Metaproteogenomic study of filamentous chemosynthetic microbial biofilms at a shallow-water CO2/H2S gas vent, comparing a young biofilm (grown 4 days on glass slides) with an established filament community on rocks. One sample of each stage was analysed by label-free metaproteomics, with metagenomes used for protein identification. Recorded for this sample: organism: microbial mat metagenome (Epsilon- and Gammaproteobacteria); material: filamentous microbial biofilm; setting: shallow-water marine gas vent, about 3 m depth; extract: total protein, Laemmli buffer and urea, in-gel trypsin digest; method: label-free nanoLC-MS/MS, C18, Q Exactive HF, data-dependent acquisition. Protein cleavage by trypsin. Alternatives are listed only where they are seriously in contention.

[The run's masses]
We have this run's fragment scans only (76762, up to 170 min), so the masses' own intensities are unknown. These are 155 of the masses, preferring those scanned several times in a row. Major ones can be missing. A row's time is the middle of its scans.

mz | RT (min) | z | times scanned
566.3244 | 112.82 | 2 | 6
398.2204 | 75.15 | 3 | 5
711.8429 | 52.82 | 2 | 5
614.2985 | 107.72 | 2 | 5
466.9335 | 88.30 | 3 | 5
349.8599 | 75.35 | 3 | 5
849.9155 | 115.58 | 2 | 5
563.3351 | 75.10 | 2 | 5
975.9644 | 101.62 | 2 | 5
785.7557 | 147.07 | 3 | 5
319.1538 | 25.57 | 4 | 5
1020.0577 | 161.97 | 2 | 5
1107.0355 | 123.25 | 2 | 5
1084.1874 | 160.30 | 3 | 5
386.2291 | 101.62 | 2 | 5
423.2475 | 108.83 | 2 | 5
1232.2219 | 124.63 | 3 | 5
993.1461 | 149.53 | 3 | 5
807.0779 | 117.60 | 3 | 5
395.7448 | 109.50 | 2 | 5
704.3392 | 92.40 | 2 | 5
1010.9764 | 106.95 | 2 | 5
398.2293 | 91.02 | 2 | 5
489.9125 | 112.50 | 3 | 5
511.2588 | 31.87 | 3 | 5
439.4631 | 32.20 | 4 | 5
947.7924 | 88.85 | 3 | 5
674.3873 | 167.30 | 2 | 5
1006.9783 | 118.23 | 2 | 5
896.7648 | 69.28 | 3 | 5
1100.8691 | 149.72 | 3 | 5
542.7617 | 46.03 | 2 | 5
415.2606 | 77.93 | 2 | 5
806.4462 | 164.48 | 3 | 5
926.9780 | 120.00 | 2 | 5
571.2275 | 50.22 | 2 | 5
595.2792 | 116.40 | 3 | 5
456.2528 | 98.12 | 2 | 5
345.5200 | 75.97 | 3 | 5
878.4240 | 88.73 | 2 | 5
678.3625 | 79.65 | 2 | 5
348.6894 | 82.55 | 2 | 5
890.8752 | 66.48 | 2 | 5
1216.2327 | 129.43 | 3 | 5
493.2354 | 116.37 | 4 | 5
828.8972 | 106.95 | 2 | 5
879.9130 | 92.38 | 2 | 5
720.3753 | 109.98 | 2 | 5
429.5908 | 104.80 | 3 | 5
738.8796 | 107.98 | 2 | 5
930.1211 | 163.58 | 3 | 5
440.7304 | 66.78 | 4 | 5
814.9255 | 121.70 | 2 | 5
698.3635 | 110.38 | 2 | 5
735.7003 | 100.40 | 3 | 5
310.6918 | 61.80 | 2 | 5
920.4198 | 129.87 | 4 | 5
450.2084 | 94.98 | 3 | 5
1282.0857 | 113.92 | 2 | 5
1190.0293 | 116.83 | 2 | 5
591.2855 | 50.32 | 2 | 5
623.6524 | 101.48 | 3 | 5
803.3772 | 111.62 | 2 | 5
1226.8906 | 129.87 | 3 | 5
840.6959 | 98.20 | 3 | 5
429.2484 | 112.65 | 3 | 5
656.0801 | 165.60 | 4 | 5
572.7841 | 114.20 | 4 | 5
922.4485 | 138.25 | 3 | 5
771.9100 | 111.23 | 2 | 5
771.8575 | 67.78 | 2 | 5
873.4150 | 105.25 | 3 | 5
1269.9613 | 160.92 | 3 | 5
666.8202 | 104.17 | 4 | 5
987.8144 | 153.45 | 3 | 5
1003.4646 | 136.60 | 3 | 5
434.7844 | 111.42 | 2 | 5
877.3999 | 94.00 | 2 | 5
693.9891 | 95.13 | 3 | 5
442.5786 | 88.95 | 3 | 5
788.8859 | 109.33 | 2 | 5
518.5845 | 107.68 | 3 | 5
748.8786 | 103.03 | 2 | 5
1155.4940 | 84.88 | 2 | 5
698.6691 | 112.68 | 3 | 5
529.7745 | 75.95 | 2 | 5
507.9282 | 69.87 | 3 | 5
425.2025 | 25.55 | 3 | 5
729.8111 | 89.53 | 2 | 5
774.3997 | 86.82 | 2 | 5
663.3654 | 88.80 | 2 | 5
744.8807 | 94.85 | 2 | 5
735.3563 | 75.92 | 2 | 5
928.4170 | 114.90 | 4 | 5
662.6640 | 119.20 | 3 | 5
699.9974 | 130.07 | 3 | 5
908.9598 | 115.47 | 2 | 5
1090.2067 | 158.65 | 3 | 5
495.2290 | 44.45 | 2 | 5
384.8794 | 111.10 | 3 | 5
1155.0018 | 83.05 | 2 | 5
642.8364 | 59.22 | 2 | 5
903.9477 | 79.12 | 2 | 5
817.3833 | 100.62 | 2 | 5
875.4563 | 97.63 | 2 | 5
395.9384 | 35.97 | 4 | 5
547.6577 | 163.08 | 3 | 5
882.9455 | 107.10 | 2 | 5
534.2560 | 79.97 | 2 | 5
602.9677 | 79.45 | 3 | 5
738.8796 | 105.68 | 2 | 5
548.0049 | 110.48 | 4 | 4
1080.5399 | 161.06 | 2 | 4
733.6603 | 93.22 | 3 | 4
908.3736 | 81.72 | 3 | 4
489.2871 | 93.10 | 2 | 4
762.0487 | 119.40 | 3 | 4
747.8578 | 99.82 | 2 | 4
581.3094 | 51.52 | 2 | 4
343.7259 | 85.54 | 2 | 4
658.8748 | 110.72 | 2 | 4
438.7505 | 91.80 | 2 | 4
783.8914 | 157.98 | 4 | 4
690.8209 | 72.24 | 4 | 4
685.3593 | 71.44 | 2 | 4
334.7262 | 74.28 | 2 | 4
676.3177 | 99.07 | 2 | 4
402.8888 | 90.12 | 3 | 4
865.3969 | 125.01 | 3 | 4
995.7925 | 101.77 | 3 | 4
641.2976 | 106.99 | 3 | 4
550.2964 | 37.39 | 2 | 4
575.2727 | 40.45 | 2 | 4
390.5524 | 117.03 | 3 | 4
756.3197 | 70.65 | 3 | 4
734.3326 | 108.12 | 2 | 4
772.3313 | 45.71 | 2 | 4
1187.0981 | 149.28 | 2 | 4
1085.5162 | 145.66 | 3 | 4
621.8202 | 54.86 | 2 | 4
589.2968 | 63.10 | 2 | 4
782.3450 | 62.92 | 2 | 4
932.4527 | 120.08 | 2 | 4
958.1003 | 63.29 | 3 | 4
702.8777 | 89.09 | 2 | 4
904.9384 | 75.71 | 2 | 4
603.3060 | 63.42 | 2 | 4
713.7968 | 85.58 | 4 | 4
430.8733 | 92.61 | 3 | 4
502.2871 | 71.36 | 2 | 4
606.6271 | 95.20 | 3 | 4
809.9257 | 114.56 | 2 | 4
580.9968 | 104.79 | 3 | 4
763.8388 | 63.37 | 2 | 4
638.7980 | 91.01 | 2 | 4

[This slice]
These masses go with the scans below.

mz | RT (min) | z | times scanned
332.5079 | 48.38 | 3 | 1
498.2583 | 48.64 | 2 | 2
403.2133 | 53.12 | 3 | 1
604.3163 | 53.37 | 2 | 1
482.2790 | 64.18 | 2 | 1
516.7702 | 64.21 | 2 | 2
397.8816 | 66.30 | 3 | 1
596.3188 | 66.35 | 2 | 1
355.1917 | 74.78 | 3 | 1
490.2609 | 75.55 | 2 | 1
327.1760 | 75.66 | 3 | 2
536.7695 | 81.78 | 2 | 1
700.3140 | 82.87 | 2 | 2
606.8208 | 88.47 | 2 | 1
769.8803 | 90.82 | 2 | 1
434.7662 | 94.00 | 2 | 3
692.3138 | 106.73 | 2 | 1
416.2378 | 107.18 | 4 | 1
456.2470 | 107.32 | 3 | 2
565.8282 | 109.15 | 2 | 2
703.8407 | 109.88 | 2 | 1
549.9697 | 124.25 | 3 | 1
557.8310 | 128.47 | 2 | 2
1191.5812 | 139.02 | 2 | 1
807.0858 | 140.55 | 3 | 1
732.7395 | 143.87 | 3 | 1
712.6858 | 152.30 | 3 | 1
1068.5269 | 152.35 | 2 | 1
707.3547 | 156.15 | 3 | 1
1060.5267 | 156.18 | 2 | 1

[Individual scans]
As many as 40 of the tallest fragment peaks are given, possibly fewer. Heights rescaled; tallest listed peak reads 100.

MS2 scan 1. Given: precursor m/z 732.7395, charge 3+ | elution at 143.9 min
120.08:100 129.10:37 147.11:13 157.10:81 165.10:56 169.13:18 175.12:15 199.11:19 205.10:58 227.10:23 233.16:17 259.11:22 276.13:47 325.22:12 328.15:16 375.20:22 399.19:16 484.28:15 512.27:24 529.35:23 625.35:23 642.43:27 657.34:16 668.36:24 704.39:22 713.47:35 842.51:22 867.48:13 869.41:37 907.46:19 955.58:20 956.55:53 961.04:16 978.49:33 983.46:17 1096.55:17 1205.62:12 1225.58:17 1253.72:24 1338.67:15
Interpreted peaks: 175.12 y1; 529.35 y4; 642.43 y5; 713.47 y6; 842.51 y7; 956.55 y8; 1253.72 y11; 961.04 y17 2+; 276.13 b2; 259.11 b2-NH3; 325.22 PVK internal; 668.36 PVKVDE internal; 120.08 imm(F)
ID: FQPVKVDEPSINEALQILR, probability 90%

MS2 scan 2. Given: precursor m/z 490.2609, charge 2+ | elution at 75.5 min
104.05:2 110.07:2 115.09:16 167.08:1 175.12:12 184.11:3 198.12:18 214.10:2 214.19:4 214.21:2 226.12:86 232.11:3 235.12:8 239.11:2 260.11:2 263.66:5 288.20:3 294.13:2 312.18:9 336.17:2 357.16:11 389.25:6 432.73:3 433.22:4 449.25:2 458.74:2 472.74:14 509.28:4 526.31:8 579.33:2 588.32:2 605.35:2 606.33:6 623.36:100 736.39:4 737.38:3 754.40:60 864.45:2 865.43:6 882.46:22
Interpreted peaks: 175.12 y1; 288.20 y2; 389.25 y3; 526.31 y4; 263.66 y4 2+; 623.36 y5; 312.18 y5 2+; 754.40 y6; 882.46 y7; 226.12 b2; 357.16 b3; 509.28 y4-NH3; 605.35 y5-H2O; 606.33 y5-NH3; 736.39 y6-H2O; 737.38 y6-NH3; 864.45 y7-H2O; 865.43 y7-NH3; 432.73 y7-H2O 2+; 433.22 y7-NH3 2+; 198.12 a2; 232.11 QM-CO internal; 235.12 PH internal; 239.11 HT internal; 260.11 QM internal; 336.17 PHT internal; 449.25 PHTL internal; 104.05 imm(M); 110.07 imm(H)
ID: PQMPHTLR, probability 99%

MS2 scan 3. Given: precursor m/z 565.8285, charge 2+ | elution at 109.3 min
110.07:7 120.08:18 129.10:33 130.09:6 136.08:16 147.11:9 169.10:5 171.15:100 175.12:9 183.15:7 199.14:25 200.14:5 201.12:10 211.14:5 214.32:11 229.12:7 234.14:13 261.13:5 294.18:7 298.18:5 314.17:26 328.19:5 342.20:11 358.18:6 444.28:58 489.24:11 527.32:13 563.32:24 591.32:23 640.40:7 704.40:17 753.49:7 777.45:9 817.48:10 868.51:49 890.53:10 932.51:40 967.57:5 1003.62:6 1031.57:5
Interpreted peaks: 147.11 y1; 234.14 y2; 444.28 y4; 591.32 y5; 704.40 y6; 817.48 y7; 932.51 y8; 1031.57 y9; 199.14 b2; 314.17 b3; 129.10 y1-H2O; 130.09 y1-NH3; 527.32 y5-CH4SO; 640.40 y6-CH4SO; 753.49 y7-CH4SO; 868.51 y8-CH4SO; 967.57 y9-CH4SO; 171.15 a2; 183.15 PI-CO internal; 201.12 IS internal; 211.14 PI internal; 229.12 DL internal; 261.13 IM[Oxidation] internal; 298.18 PIS internal; 328.19 VDL internal; 342.20 DLI internal; 358.18 IM[Oxidation]P internal; 489.24 DLIM[Oxidation] internal
ID: VVDLIM[Oxidation]PISK, probability 99%
Probably co-isolated: KLLTIPATFK (2+, m/z 566.36): 294.18 y2; 563.32 y5; 777.45 y7; 890.53 y8; 1003.62 y9

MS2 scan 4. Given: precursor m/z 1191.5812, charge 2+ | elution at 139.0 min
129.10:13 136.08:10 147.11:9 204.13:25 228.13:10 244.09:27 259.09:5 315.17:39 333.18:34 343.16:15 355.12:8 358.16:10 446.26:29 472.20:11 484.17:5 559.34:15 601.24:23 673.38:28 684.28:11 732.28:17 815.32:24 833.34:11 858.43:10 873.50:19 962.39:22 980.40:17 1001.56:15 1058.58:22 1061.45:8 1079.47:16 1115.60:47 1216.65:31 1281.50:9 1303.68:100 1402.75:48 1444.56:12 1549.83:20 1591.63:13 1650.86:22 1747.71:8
Interpreted peaks: 147.11 y1; 204.13 y2; 333.18 y3; 446.26 y4; 559.34 y5; 673.38 y6; 873.50 y8; 1001.56 y10; 1058.58 y11; 1115.60 y12; 1216.65 y13; 1303.68 y14; 1402.75 y15; 1549.83 y16; 1650.86 y17; 244.09 b3; 343.16 b4; 472.20 b5; 601.24 b6; 732.28 b7; 833.34 b8; 980.40 b9; 1079.47 b10; 129.10 y1-H2O; 315.17 y3-H2O; 815.32 b8-H2O; 962.39 b9-H2O; 1061.45 b10-H2O; 228.13 LN internal; 259.09 EE internal; 358.16 VEE internal
ID: AGDVEEMTFVSTGGGASLNLIEGK, probability 55%; alternatively AGDVEEMTFVSTGGGASLNLLEGK, probability 45%
The I/L forms fit the peaks equally well.

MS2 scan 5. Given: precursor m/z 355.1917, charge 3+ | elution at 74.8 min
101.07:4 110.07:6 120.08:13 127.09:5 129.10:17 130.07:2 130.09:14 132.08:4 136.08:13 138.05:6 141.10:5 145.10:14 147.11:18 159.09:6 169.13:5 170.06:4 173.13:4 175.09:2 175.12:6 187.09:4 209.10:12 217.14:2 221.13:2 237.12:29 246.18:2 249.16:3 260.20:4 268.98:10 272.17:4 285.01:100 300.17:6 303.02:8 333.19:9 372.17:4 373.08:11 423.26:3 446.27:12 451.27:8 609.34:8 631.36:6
Interpreted peaks: nothing assigned
ID: not identified

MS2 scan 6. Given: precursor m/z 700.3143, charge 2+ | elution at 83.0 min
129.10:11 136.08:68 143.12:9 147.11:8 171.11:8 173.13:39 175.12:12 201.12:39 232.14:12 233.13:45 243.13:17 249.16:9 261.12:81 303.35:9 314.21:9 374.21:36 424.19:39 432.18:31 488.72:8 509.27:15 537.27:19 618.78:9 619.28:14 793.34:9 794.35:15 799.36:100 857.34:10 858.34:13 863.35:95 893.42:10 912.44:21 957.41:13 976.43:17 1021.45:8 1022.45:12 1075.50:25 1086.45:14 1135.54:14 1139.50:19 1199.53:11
Interpreted peaks: 175.12 y1; 232.14 y2; 863.35 y7; 432.18 y7 2+; 976.43 y8; 488.72 y8 2+; 1139.50 y9; 618.78 y10 2+; 261.12 b2; 424.19 b3; 537.27 b4; 799.36 y7-CH4SO; 912.44 y8-CH4SO; 1075.50 y9-CH4SO; 233.13 a2; 509.27 a4; 374.21 PYL internal; 136.08 imm(Y); 619.28 y10 2+ 13C
ID: YPYLPM[Oxidation]EEEGR, probability 99%

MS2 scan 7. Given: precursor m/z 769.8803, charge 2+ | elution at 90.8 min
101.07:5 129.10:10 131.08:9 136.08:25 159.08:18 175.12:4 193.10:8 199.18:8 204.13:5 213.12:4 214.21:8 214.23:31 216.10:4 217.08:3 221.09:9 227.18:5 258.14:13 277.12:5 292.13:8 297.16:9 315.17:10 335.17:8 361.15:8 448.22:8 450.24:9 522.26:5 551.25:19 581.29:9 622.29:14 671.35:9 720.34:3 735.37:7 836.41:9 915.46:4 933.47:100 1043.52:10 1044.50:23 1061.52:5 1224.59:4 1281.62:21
Interpreted peaks: 204.13 y2; 335.17 y3; 551.25 y5; 622.29 y6; 735.37 y7; 836.41 y8; 933.47 y9; 1061.52 y10; 1224.59 y11; 1281.62 y12; 159.08 b2; 258.14 b3; 315.17 b4; 129.10 y1-H2O; 915.46 y9-H2O; 1043.52 y10-H2O; 1044.50 y10-NH3; 522.26 y10-H2O 2+; 297.16 b4-H2O; 131.08 a2; 193.10 GY-CO internal; 217.08 SE internal; 221.09 GY internal; 292.13 YQ internal; 448.22 VGYQ internal; 101.07 imm(Q); 136.08 imm(Y)
ID: SAVGYQPTLASEMGK, probability 99%

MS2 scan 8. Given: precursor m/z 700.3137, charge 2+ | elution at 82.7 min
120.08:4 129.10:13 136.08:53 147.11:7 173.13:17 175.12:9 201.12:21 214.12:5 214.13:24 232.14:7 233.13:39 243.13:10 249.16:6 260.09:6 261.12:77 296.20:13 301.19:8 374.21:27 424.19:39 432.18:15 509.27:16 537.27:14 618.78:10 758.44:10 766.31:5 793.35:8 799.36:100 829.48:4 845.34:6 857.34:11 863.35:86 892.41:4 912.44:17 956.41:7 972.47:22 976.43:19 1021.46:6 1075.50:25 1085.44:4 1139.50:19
Same precursor as scan 6 and at about the same time. The peaks in common include that scan's b4, y1, y2, y7, y7 2+, y8, y9 and y10 2+.
Interpreted peaks: 175.12 y1; 232.14 y2; 766.31 y6; 863.35 y7; 432.18 y7 2+; 976.43 y8; 1139.50 y9; 618.78 y10 2+; 261.12 b2; 424.19 b3; 537.27 b4; 799.36 y7-CH4SO; 845.34 y7-H2O; 912.44 y8-CH4SO; 1075.50 y9-CH4SO; 233.13 a2; 509.27 a4; 374.21 PYL internal; 136.08 imm(Y)
ID: YPYLPM[Oxidation]EEEGR, probability 99%

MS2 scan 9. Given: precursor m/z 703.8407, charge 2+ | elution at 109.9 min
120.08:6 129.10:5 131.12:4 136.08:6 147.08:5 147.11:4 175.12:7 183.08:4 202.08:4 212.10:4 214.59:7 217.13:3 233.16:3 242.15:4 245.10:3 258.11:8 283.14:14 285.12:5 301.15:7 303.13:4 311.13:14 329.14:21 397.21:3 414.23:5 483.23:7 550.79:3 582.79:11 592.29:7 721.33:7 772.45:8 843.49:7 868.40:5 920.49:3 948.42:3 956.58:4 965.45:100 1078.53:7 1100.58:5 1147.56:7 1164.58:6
Interpreted peaks: 175.12 y1; 592.29 y5; 721.33 y6; 868.40 y7; 965.45 y8; 483.23 y8 2+; 1078.53 y9; 258.11 b3; 329.14 b4; 948.42 y8-NH3; 183.08 b2-H2O; 311.13 b4-H2O; 301.15 a4; 242.15 GAI internal; 120.08 imm(F)
ID: EAGAIPFETMANR, probability 99%

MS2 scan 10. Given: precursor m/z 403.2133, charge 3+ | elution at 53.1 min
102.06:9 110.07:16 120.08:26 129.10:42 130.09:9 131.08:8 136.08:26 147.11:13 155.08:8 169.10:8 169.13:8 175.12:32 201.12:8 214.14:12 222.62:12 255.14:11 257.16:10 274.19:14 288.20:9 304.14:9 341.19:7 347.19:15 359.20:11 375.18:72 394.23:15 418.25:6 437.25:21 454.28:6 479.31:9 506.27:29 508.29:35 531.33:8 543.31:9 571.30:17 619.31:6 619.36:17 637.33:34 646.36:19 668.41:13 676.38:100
Interpreted peaks: 175.12 y1; 274.19 y2; 437.25 y3; 508.29 y4; 637.33 y5; 304.14 b2; 375.18 b3; 571.30 b5; 257.16 y2-NH3; 619.31 y5-H2O; 347.19 a3; 543.31 a5; 102.06 imm(E); 136.08 imm(Y)
ID: RM[Oxidation]APVEAYVR, probability 99%

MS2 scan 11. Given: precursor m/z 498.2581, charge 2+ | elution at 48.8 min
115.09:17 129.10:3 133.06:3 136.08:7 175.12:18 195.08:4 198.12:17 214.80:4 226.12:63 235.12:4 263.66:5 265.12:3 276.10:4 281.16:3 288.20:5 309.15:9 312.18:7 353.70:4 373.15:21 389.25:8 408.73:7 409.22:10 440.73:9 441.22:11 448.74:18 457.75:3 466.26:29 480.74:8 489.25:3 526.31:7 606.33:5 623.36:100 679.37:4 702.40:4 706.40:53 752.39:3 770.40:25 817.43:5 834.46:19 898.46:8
Against scan 2, the neutral mass is about 15.99 Da heavier. Recurring here: scan 2's b2, y1, y2, y3, y4, y4 2+, y5 and y5 2+. Moved by the same mass: that scan's b3 to 373.15, y6 to 770.40, y7 to 898.46.
Interpreted peaks: 175.12 y1; 288.20 y2; 389.25 y3; 526.31 y4; 263.66 y4 2+; 623.36 y5; 312.18 y5 2+; 770.40 y6; 898.46 y7; 226.12 b2; 373.15 b3; 606.33 y5-NH3; 706.40 y6-CH4SO; 752.39 y6-H2O; 834.46 y7-CH4SO; 440.73 y7-H2O 2+; 441.22 y7-NH3 2+; 309.15 b3-CH4SO; 198.12 a2; 466.26 prec-CH4SO 2+; 489.25 prec-H2O 2+; 235.12 PH internal; 276.10 QM[Oxidation] internal
ID: PQM[Oxidation]PHTLR, probability 99%

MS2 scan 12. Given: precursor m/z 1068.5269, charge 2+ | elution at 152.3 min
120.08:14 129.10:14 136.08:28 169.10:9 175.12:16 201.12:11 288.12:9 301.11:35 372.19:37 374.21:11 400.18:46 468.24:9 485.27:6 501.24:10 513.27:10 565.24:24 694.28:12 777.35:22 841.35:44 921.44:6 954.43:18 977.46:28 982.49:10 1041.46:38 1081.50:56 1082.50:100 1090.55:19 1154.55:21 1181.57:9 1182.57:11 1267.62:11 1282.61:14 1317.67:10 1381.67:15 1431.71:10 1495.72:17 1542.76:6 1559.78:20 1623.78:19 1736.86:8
Interpreted peaks: 175.12 y1; 565.24 y5; 694.28 y6; 841.35 y7; 954.43 y8; 1041.46 y9; 1154.55 y10; 1267.62 y11; 1381.67 y12; 1495.72 y13; 1623.78 y14; 1736.86 y15; 301.11 b3; 400.18 b4; 513.27 b5; 982.49 b9; 501.24 y5-CH4SO; 777.35 y7-CH4SO; 977.46 y9-CH4SO; 1090.55 y10-CH4SO; 1317.67 y12-CH4SO; 1431.71 y13-CH4SO; 1559.78 y14-CH4SO; 372.19 a4; 485.27 a5; 201.12 LS internal; 120.08 imm(F)
ID: ADNVIQNNLLSIFEGGEM[Oxidation]R, probability 99%

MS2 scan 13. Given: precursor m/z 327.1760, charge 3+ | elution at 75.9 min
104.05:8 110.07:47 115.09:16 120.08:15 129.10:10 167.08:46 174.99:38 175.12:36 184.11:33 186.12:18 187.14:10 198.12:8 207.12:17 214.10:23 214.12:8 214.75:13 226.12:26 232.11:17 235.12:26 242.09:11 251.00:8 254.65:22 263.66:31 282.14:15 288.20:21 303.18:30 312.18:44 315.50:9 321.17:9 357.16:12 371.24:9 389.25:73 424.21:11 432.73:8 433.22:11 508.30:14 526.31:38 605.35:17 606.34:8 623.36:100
Same neutral mass as scan 2, at another charge and at about the same time. The peaks in common include that scan's b3, y1, y2, y3, y4, y4 2+, y5 and y5 2+.
Interpreted peaks: 175.12 y1; 288.20 y2; 389.25 y3; 526.31 y4; 263.66 y4 2+; 623.36 y5; 312.18 y5 2+; 226.12 b2; 357.16 b3; 371.24 y3-H2O; 186.12 y3-H2O 2+; 508.30 y4-H2O; 254.65 y4-H2O 2+; 605.35 y5-H2O; 606.34 y5-NH3; 303.18 y5-H2O 2+; 432.73 y7-H2O 2+; 433.22 y7-NH3 2+; 198.12 a2; 321.17 prec-H2O 3+; 207.12 PH-CO internal; 235.12 PH internal; 104.05 imm(M); 110.07 imm(H)
ID: PQMPHTLR, probability 99%

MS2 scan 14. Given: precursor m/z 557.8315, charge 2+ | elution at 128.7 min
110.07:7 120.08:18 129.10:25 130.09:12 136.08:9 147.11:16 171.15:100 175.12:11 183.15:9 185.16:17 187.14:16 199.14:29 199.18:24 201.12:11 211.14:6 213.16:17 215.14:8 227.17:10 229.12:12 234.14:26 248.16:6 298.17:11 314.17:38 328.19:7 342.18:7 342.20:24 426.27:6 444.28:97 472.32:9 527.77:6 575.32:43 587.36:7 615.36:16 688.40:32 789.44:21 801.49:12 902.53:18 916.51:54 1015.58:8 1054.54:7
Against scan 3, the neutral mass is about 15.99 Da lighter. Recurring here: scan 3's b2, b3, y1, y2 and y4. Moved by the same mass: scan 3's y5 to 575.32, y6 to 688.40, y7 to 801.49, y8 to 916.51, y9 to 1015.58.
Interpreted peaks: 147.11 y1; 234.14 y2; 444.28 y4; 575.32 y5; 688.40 y6; 801.49 y7; 916.51 y8; 1015.58 y9; 199.14 b2; 314.17 b3; 129.10 y1-H2O; 130.09 y1-NH3; 426.27 y4-H2O; 171.15 a2; 183.15 PI-CO internal; 199.18 LI-CO internal; 201.12 IS internal; 211.14 PI internal; 227.17 LI internal; 229.12 DL internal; 298.17 PIS internal; 328.19 VDL internal; 342.20 DLI internal
ID: VVDLIMPISK, probability 99%

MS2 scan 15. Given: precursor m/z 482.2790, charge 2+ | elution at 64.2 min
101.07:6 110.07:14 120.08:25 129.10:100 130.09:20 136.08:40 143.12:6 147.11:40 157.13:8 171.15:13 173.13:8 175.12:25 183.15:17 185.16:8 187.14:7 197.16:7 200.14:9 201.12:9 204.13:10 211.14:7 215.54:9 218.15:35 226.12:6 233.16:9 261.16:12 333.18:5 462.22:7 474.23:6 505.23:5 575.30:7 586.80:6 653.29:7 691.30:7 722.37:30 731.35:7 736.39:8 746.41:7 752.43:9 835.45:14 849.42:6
Interpreted peaks: 147.11 y1; 218.15 y2; 333.18 y3; 462.22 y4; 575.30 y5; 722.37 y6; 835.45 y7; 746.41 b6; 129.10 y1-H2O; 130.09 y1-NH3; 200.14 y2-H2O; 201.12 y2-NH3; 505.23 FLED internal; 120.08 imm(F)
ID: KLFLEDAK, probability 99%

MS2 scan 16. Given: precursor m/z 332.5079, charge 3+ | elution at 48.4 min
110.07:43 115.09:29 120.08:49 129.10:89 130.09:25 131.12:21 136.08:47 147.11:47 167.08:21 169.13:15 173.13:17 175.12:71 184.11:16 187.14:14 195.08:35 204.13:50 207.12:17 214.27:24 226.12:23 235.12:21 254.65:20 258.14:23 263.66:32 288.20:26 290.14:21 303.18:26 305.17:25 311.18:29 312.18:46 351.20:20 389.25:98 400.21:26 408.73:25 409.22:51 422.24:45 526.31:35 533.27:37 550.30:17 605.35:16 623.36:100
Same neutral mass as scan 11, in a different charge state and at about the same time. Recurring here: that scan's b2, y1, y2, y3, y4, y4 2+, y5 and y5 2+.
Interpreted peaks: 175.12 y1; 288.20 y2; 389.25 y3; 526.31 y4; 263.66 y4 2+; 623.36 y5; 312.18 y5 2+; 226.12 b2; 254.65 y4-H2O 2+; 605.35 y5-H2O; 303.18 y5-H2O 2+; 311.18 prec-CH4SO 3+; 110.07 imm(H)
ID: PQM[Oxidation]PHTLR, probability 99%

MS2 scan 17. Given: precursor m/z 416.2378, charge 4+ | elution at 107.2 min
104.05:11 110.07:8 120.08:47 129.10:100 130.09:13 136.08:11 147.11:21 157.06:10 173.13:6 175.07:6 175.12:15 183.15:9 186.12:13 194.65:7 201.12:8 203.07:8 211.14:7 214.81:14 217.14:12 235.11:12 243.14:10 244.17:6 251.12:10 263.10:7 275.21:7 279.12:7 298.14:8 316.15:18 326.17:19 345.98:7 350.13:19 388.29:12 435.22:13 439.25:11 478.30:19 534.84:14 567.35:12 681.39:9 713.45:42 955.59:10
Interpreted peaks: 147.11 y1; 275.21 y2; 388.29 y3; 194.65 y3 2+; 713.45 y6; 955.59 y9; 478.30 y9 2+; 534.84 y10 2+; 201.12 b2; 316.15 b3; 129.10 y1-H2O; 130.09 y1-NH3; 298.14 b3-H2O; 173.13 a2; 175.07 SD-CO internal; 183.15 PI-CO internal; 186.12 GK internal; 203.07 SD internal; 211.14 PI internal; 235.11 DF-CO internal; 243.14 GGK internal; 251.12 FM-CO internal; 263.10 DF internal; 279.12 FM internal; 326.17 PID internal; 350.13 SDF internal; 439.25 PIDL internal; 567.35 PIDLK internal; 104.05 imm(M); 120.08 imm(F)
ID: ISDFMIGGKPIDLKK, probability 99%

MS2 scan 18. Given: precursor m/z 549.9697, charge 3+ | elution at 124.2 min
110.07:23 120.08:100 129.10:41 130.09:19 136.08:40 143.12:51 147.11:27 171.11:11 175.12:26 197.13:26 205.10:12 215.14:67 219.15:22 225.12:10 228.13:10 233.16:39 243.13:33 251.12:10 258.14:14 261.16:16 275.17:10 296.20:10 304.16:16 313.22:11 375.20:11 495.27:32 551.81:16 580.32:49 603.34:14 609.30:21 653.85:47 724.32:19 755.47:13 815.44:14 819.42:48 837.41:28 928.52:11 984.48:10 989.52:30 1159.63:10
Interpreted peaks: 147.11 y1; 275.17 y2; 603.34 y5; 819.42 y7; 989.52 y9; 495.27 y9 2+; 551.81 y10 2+; 1159.63 y11; 580.32 y11 2+; 653.85 y12 2+; 243.13 b2; 129.10 y1-H2O; 130.09 y1-NH3; 258.14 y2-NH3; 225.12 b2-H2O; 215.14 a2; 143.12 GL-CO internal; 171.11 GL internal; 205.10 FG internal; 228.13 GLG internal; 304.16 VFG internal; 375.20 FGLG internal; 120.08 imm(F)
ID: ELVFGLGITDKAEQK, probability 99%

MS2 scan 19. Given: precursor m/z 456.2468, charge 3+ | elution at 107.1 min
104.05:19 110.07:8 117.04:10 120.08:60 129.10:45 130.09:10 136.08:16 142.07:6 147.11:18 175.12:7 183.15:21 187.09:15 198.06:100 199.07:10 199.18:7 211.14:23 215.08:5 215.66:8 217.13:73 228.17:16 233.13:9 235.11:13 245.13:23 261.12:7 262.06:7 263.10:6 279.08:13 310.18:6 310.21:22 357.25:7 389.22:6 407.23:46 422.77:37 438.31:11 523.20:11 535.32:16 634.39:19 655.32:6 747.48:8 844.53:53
Interpreted peaks: 147.11 y1; 310.18 y2; 407.23 y3; 535.32 y4; 634.39 y5; 747.48 y6; 844.53 y7; 422.77 y7 2+; 279.08 b2; 523.20 b4; 129.10 y1-H2O; 130.09 y1-NH3; 389.22 y3-H2O; 215.08 b2-CH4SO; 183.15 PI-CO internal; 211.14 PI internal; 217.13 PF-CO internal; 228.17 VK internal; 233.13 PY-CO internal; 245.13 PF internal; 261.12 PY internal; 310.21 PIV internal; 438.31 PIVK internal; 104.05 imm(M); 120.08 imm(F); 136.08 imm(Y)
ID: MM[Oxidation]PFPIVKPYK, probability 65%; alternatively M[Oxidation]MPFPIVKPYK, probability 35%
The doubt is over which residue is modified.

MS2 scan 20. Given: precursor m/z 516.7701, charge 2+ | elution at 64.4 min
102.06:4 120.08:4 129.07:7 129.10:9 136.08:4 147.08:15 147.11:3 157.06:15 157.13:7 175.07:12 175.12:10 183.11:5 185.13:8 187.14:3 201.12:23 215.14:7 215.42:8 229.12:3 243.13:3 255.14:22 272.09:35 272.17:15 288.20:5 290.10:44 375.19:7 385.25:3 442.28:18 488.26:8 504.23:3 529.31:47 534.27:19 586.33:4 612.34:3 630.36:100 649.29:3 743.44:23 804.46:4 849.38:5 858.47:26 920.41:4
Interpreted peaks: 175.12 y1; 272.17 y2; 385.25 y3; 442.28 y4; 529.31 y5; 630.36 y6; 743.44 y7; 858.47 y8; 175.07 b2; 290.10 b3; 504.23 b5; 255.14 y2-NH3; 612.34 y6-H2O; 157.06 b2-H2O; 272.09 b3-H2O; 147.08 a2; 187.14 IT-CO internal; 201.12 DI-CO internal; 215.14 IT internal; 229.12 DI internal
ID: SSDITSGLPR, probability 99%

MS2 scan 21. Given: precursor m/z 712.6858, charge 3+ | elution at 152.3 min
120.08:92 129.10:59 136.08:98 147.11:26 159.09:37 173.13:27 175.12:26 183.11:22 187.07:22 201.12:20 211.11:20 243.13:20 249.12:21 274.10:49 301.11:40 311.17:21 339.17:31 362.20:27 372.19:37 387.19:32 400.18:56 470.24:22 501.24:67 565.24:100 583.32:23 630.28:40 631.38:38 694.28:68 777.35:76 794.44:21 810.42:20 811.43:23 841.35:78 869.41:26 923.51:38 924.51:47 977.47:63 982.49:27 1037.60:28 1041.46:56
Same neutral mass as scan 12, in a different charge state and at about the same time. Shared peaks include that scan's b3, b4, b9, y1, y5, y6, y7 and y9.
Interpreted peaks: 175.12 y1; 565.24 y5; 694.28 y6; 841.35 y7; 1041.46 y9; 187.07 b2; 301.11 b3; 400.18 b4; 869.41 b8; 982.49 b9; 501.24 y5-CH4SO; 630.28 y6-CH4SO; 777.35 y7-CH4SO; 977.47 y9-CH4SO; 372.19 a4; 470.24 IQNN internal; 120.08 imm(F)
ID: ADNVIQNNLLSIFEGGEM[Oxidation]R, probability 99%

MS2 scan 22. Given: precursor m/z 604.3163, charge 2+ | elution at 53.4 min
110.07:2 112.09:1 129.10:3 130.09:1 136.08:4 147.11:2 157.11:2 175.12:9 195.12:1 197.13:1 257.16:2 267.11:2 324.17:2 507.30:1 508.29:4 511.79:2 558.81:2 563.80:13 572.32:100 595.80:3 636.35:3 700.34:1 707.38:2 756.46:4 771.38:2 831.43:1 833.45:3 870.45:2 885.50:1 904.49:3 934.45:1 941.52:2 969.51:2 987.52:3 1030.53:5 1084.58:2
Interpreted peaks: 175.12 y1; 508.29 y4; 833.45 y7; 904.49 y8; 700.34 b6; 771.38 b7; 934.45 b8; 157.11 y1-H2O; 257.16 y2-NH3; 987.52 y9-CH4SO; 507.30 b5-CH4SO; 636.35 b6-CH4SO; 707.38 b7-CH4SO; 870.45 b8-CH4SO; 969.51 b9-CH4SO; 572.32 prec-CH4SO 2+; 595.80 prec-NH3 2+; 112.09 imm(R-NH3); 136.08 imm(Y)
ID: RM[Oxidation]APVEAYVR, probability 99%

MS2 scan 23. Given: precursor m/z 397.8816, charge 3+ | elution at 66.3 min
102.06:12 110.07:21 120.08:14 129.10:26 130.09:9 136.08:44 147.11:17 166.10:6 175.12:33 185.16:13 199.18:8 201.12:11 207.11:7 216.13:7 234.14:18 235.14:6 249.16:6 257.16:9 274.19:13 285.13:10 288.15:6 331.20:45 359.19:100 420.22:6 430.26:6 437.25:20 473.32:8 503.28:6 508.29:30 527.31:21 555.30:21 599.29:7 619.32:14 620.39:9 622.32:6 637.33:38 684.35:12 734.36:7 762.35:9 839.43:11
Compared with scan 22, the neutral mass is about 16.00 Da lighter. Recurring here: scan 22's y1 and y4. Shifted by that mass: scan 22's b6 to 684.35.
Interpreted peaks: 175.12 y1; 274.19 y2; 437.25 y3; 508.29 y4; 637.33 y5; 288.15 b2; 359.19 b3; 555.30 b5; 684.35 b6; 257.16 y2-NH3; 420.22 y3-NH3; 619.32 y5-H2O; 527.31 a5; 102.06 imm(E); 136.08 imm(Y)
ID: RMAPVEAYVR, probability 99%

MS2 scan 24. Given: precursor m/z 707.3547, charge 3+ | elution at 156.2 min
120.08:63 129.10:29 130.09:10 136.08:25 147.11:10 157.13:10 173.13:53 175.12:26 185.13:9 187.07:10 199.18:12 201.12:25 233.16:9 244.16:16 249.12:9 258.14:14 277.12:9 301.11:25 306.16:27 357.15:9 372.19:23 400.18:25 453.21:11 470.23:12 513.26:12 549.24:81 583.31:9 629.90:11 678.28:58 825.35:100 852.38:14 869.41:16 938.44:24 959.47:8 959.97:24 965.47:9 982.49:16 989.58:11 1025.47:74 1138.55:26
Against scan 21, the neutral mass is about 15.99 Da lighter. Recurring here: that scan's b2, b3, b4, b8, b9 and y1. Moved by the same mass: scan 21's y5 to 549.24, y6 to 678.28, y7 to 825.35, y9 to 1025.47.
Interpreted peaks: 175.12 y1; 306.16 y2; 549.24 y5; 678.28 y6; 825.35 y7; 938.44 y8; 1025.47 y9; 1138.55 y10; 187.07 b2; 301.11 b3; 400.18 b4; 513.26 b5; 869.41 b8; 982.49 b9; 852.38 b8-NH3; 965.47 b9-NH3; 372.19 a4; 173.13 LS-CO internal; 201.12 LS internal; 249.12 FE-CO internal; 277.12 FE internal; 357.15 QNN internal; 470.23 IQNN internal; 120.08 imm(F)
ID: ADNVIQNNLLSIFEGGEMR, probability 99%

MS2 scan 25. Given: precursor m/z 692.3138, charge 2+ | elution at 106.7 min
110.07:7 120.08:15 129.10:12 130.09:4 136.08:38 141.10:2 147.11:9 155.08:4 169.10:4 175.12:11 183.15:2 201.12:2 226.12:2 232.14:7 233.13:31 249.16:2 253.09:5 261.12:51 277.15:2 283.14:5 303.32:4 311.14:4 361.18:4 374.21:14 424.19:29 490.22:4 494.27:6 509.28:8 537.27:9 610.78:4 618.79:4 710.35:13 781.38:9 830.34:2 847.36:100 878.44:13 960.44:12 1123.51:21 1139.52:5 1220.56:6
Against scan 8, the neutral mass is about 16.00 Da lighter. Recurring here: that scan's b2, b3, b4, y1 and y2. Moved by the same mass, divided by the ion's charge: that scan's y7 to 847.36, y8 to 960.44, y9 to 1123.51, y10 2+ to 610.78.
Interpreted peaks: 175.12 y1; 232.14 y2; 361.18 y3; 490.22 y4; 847.36 y7; 960.44 y8; 1123.51 y9; 1220.56 y10; 610.78 y10 2+; 261.12 b2; 424.19 b3; 537.27 b4; 830.34 y7-NH3; 233.13 a2; 509.28 a4; 249.16 YL-CO internal; 277.15 YL internal; 374.21 PYL internal; 136.08 imm(Y)
ID: YPYLPMEEEGR, probability 99%

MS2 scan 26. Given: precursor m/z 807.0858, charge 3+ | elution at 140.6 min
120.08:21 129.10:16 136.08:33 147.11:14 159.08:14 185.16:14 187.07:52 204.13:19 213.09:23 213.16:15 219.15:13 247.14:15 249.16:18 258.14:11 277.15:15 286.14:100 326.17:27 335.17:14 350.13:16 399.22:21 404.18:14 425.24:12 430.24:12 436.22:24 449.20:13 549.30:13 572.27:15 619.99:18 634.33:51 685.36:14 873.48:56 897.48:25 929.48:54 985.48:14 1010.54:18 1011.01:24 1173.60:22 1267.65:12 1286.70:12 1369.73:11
Interpreted peaks: 147.11 y1; 204.13 y2; 335.17 y3; 436.22 y4; 549.30 y5; 873.48 y8; 1173.60 y10; 1286.70 y11; 929.48 y16 2+; 1011.01 y17 2+; 187.07 b2; 286.14 b3; 399.22 b4; 129.10 y1-H2O; 1369.73 y12-CH4SO; 897.48 y16-CH4SO 2+; 159.08 a2; 258.14 a3; 185.16 VI-CO internal; 213.09 PD internal; 213.16 VI internal; 249.16 IY-CO internal; 277.15 IY internal; 326.17 PDI internal; 425.24 PDIV internal; 572.27 PDIVM[Oxidation] internal; 685.36 PDIVM[Oxidation]I internal; 120.08 imm(F); 136.08 imm(Y)
ID: GEVIYPDIVM[Oxidation]IFH[Oxidation]PQVITMGK, probability 90%; alternatively GEVIYP[Oxidation]DIVM[Oxidation]IFHPQVITMGK, probability 5%
The doubt is over which residue is modified.

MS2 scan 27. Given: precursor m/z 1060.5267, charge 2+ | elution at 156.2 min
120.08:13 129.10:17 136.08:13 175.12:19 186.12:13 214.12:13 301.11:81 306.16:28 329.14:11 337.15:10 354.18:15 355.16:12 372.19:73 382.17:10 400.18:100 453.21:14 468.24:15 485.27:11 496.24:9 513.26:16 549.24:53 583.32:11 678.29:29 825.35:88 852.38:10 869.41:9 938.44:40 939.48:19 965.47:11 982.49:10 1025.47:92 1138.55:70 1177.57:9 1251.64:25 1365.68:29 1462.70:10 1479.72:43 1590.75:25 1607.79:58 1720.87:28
Same neutral mass as scan 24, at another charge and at about the same time. The peaks in common include that scan's y1, y2, y5, y6, y7, y8, y9 and y10.
Interpreted peaks: 175.12 y1; 306.16 y2; 549.24 y5; 678.29 y6; 825.35 y7; 938.44 y8; 1025.47 y9; 1138.55 y10; 1251.64 y11; 1365.68 y12; 1479.72 y13; 1607.79 y14; 1720.87 y15; 301.11 b3; 400.18 b4; 513.26 b5; 869.41 b8; 982.49 b9; 1462.70 y13-NH3; 1590.75 y14-NH3; 382.17 b4-H2O; 496.24 b5-NH3; 852.38 b8-NH3; 965.47 b9-NH3; 372.19 a4; 485.27 a5; 186.12 NV-CO internal; 214.12 NV internal; 329.14 DNV internal; 120.08 imm(F)
ID: ADNVIQNNLLSIFEGGEMR, probability 99%

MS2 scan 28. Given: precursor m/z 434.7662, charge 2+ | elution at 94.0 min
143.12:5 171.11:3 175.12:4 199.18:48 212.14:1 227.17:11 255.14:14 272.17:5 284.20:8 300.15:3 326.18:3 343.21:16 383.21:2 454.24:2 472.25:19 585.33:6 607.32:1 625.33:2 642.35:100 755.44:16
Interpreted peaks: 175.12 y1; 272.17 y2; 343.21 y3; 472.25 y4; 585.33 y5; 642.35 y6; 755.44 y7; 227.17 b2; 284.20 b3; 255.14 y2-NH3; 326.18 y3-NH3; 454.24 y4-H2O; 625.33 y6-NH3; 199.18 a2; 143.12 LG-CO internal; 171.11 LG internal; 300.15 GIE internal
ID: LLGIEAPR, probability 99%

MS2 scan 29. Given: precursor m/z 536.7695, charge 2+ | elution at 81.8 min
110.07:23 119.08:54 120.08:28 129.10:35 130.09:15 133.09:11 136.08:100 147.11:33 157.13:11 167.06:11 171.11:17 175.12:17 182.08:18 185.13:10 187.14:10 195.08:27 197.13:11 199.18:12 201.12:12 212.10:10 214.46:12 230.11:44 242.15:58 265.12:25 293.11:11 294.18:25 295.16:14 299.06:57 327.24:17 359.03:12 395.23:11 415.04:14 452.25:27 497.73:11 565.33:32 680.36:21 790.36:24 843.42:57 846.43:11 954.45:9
Interpreted peaks: 147.11 y1; 294.18 y2; 395.23 y3; 452.25 y4; 565.33 y5; 680.36 y6; 843.42 y7; 230.11 b2; 129.10 y1-H2O; 130.09 y1-NH3; 954.45 y8-NH3; 212.10 b2-H2O; 171.11 IG internal; 120.08 imm(F); 136.08 imm(Y)
ID: TQYDIGTFK, probability 99%

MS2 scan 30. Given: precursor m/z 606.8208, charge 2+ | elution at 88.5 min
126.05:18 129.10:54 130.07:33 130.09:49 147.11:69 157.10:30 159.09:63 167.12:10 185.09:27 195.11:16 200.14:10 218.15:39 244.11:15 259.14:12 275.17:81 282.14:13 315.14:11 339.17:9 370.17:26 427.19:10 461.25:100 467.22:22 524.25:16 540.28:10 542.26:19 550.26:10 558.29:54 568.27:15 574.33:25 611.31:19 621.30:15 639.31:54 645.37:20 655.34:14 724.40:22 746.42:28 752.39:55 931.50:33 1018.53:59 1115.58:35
Interpreted peaks: 147.11 y1; 218.15 y2; 275.17 y3; 461.25 y4; 574.33 y5; 645.37 y6; 746.42 y7; 931.50 y9; 1018.53 y10; 1115.58 y11; 558.29 y11 2+; 195.11 b2; 282.14 b3; 339.17 b4; 467.22 b5; 568.27 b6; 639.31 b7; 752.39 b8; 129.10 y1-H2O; 130.09 y1-NH3; 200.14 y2-H2O; 550.26 b6-H2O; 621.30 b7-H2O; 167.12 a2; 540.28 a6; 611.31 a7; 724.40 a8; 157.10 PS-CO internal; 185.09 PS internal; 244.11 WG internal; 315.14 WGA internal; 370.17 PSGQ internal; 542.26 PSGQTA internal; 159.09 imm(W)
ID: PPSGQTAIWGAK, probability 99%

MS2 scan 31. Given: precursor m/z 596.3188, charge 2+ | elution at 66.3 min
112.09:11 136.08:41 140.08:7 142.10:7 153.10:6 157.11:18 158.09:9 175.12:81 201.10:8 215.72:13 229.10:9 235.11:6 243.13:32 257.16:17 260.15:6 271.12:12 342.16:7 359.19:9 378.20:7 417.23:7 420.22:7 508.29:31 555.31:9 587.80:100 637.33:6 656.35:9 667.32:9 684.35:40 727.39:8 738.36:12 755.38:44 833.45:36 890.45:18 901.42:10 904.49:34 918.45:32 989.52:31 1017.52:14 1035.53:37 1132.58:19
The same neutral mass as scan 23, at another charge and at about the same time. The peaks in common include scan 23's b3, b5, b6, y1, y4 and y5.
Interpreted peaks: 175.12 y1; 508.29 y4; 637.33 y5; 833.45 y7; 417.23 y7 2+; 904.49 y8; 1035.53 y9; 359.19 b3; 555.31 b5; 684.35 b6; 755.38 b7; 378.20 b7 2+; 918.45 b8; 1017.52 b9; 157.11 y1-H2O; 158.09 y1-NH3; 257.16 y2-NH3; 420.22 y3-NH3; 271.12 b2-NH3; 342.16 b3-NH3; 667.32 b6-NH3; 738.36 b7-NH3; 901.42 b8-NH3; 260.15 a2; 656.35 a6; 727.39 a7; 890.45 a8; 989.52 a9; 587.80 prec-NH3 2+; 235.11 AY internal; 112.09 imm(R-NH3); 136.08 imm(Y)
ID: RMAPVEAYVR, probability 99%

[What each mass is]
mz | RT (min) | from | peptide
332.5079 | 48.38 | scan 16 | PQM[Oxidation]PHTLR
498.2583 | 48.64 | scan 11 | PQM[Oxidation]PHTLR
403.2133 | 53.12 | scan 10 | RM[Oxidation]APVEAYVR
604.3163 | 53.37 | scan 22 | RM[Oxidation]APVEAYVR
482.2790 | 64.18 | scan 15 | KLFLEDAK
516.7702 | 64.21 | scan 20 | SSDITSGLPR
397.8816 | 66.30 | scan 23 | RMAPVEAYVR
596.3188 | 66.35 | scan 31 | RMAPVEAYVR
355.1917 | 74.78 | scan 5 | not assigned
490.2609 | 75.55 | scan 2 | PQMPHTLR
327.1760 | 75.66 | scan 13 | PQMPHTLR
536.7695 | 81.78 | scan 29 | TQYDIGTFK
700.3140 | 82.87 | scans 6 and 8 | YPYLPM[Oxidation]EEEGR
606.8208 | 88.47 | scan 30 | PPSGQTAIWGAK
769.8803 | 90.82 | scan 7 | SAVGYQPTLASEMGK
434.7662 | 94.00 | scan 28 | LLGIEAPR
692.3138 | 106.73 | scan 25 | YPYLPMEEEGR
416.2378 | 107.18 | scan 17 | ISDFMIGGKPIDLKK
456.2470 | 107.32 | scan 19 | MM[Oxidation]PFPIVKPYK (site uncertain)
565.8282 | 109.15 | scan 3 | VVDLIM[Oxidation]PISK
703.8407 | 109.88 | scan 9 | EAGAIPFETMANR
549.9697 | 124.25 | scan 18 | ELVFGLGITDKAEQK
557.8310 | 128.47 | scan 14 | VVDLIMPISK
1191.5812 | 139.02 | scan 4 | AGDVEEMTFVSTGGGASLNLIEGK (I or L uncertain)
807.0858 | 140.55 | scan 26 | GEVIYPDIVM[Oxidation]IFH[Oxidation]PQVITMGK (site uncertain)
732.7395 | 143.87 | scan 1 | FQPVKVDEPSINEALQILR
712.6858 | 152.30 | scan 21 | ADNVIQNNLLSIFEGGEM[Oxidation]R
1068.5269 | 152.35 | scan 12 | ADNVIQNNLLSIFEGGEM[Oxidation]R
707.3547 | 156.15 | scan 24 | ADNVIQNNLLSIFEGGEMR
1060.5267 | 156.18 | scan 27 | ADNVIQNNLLSIFEGGEMR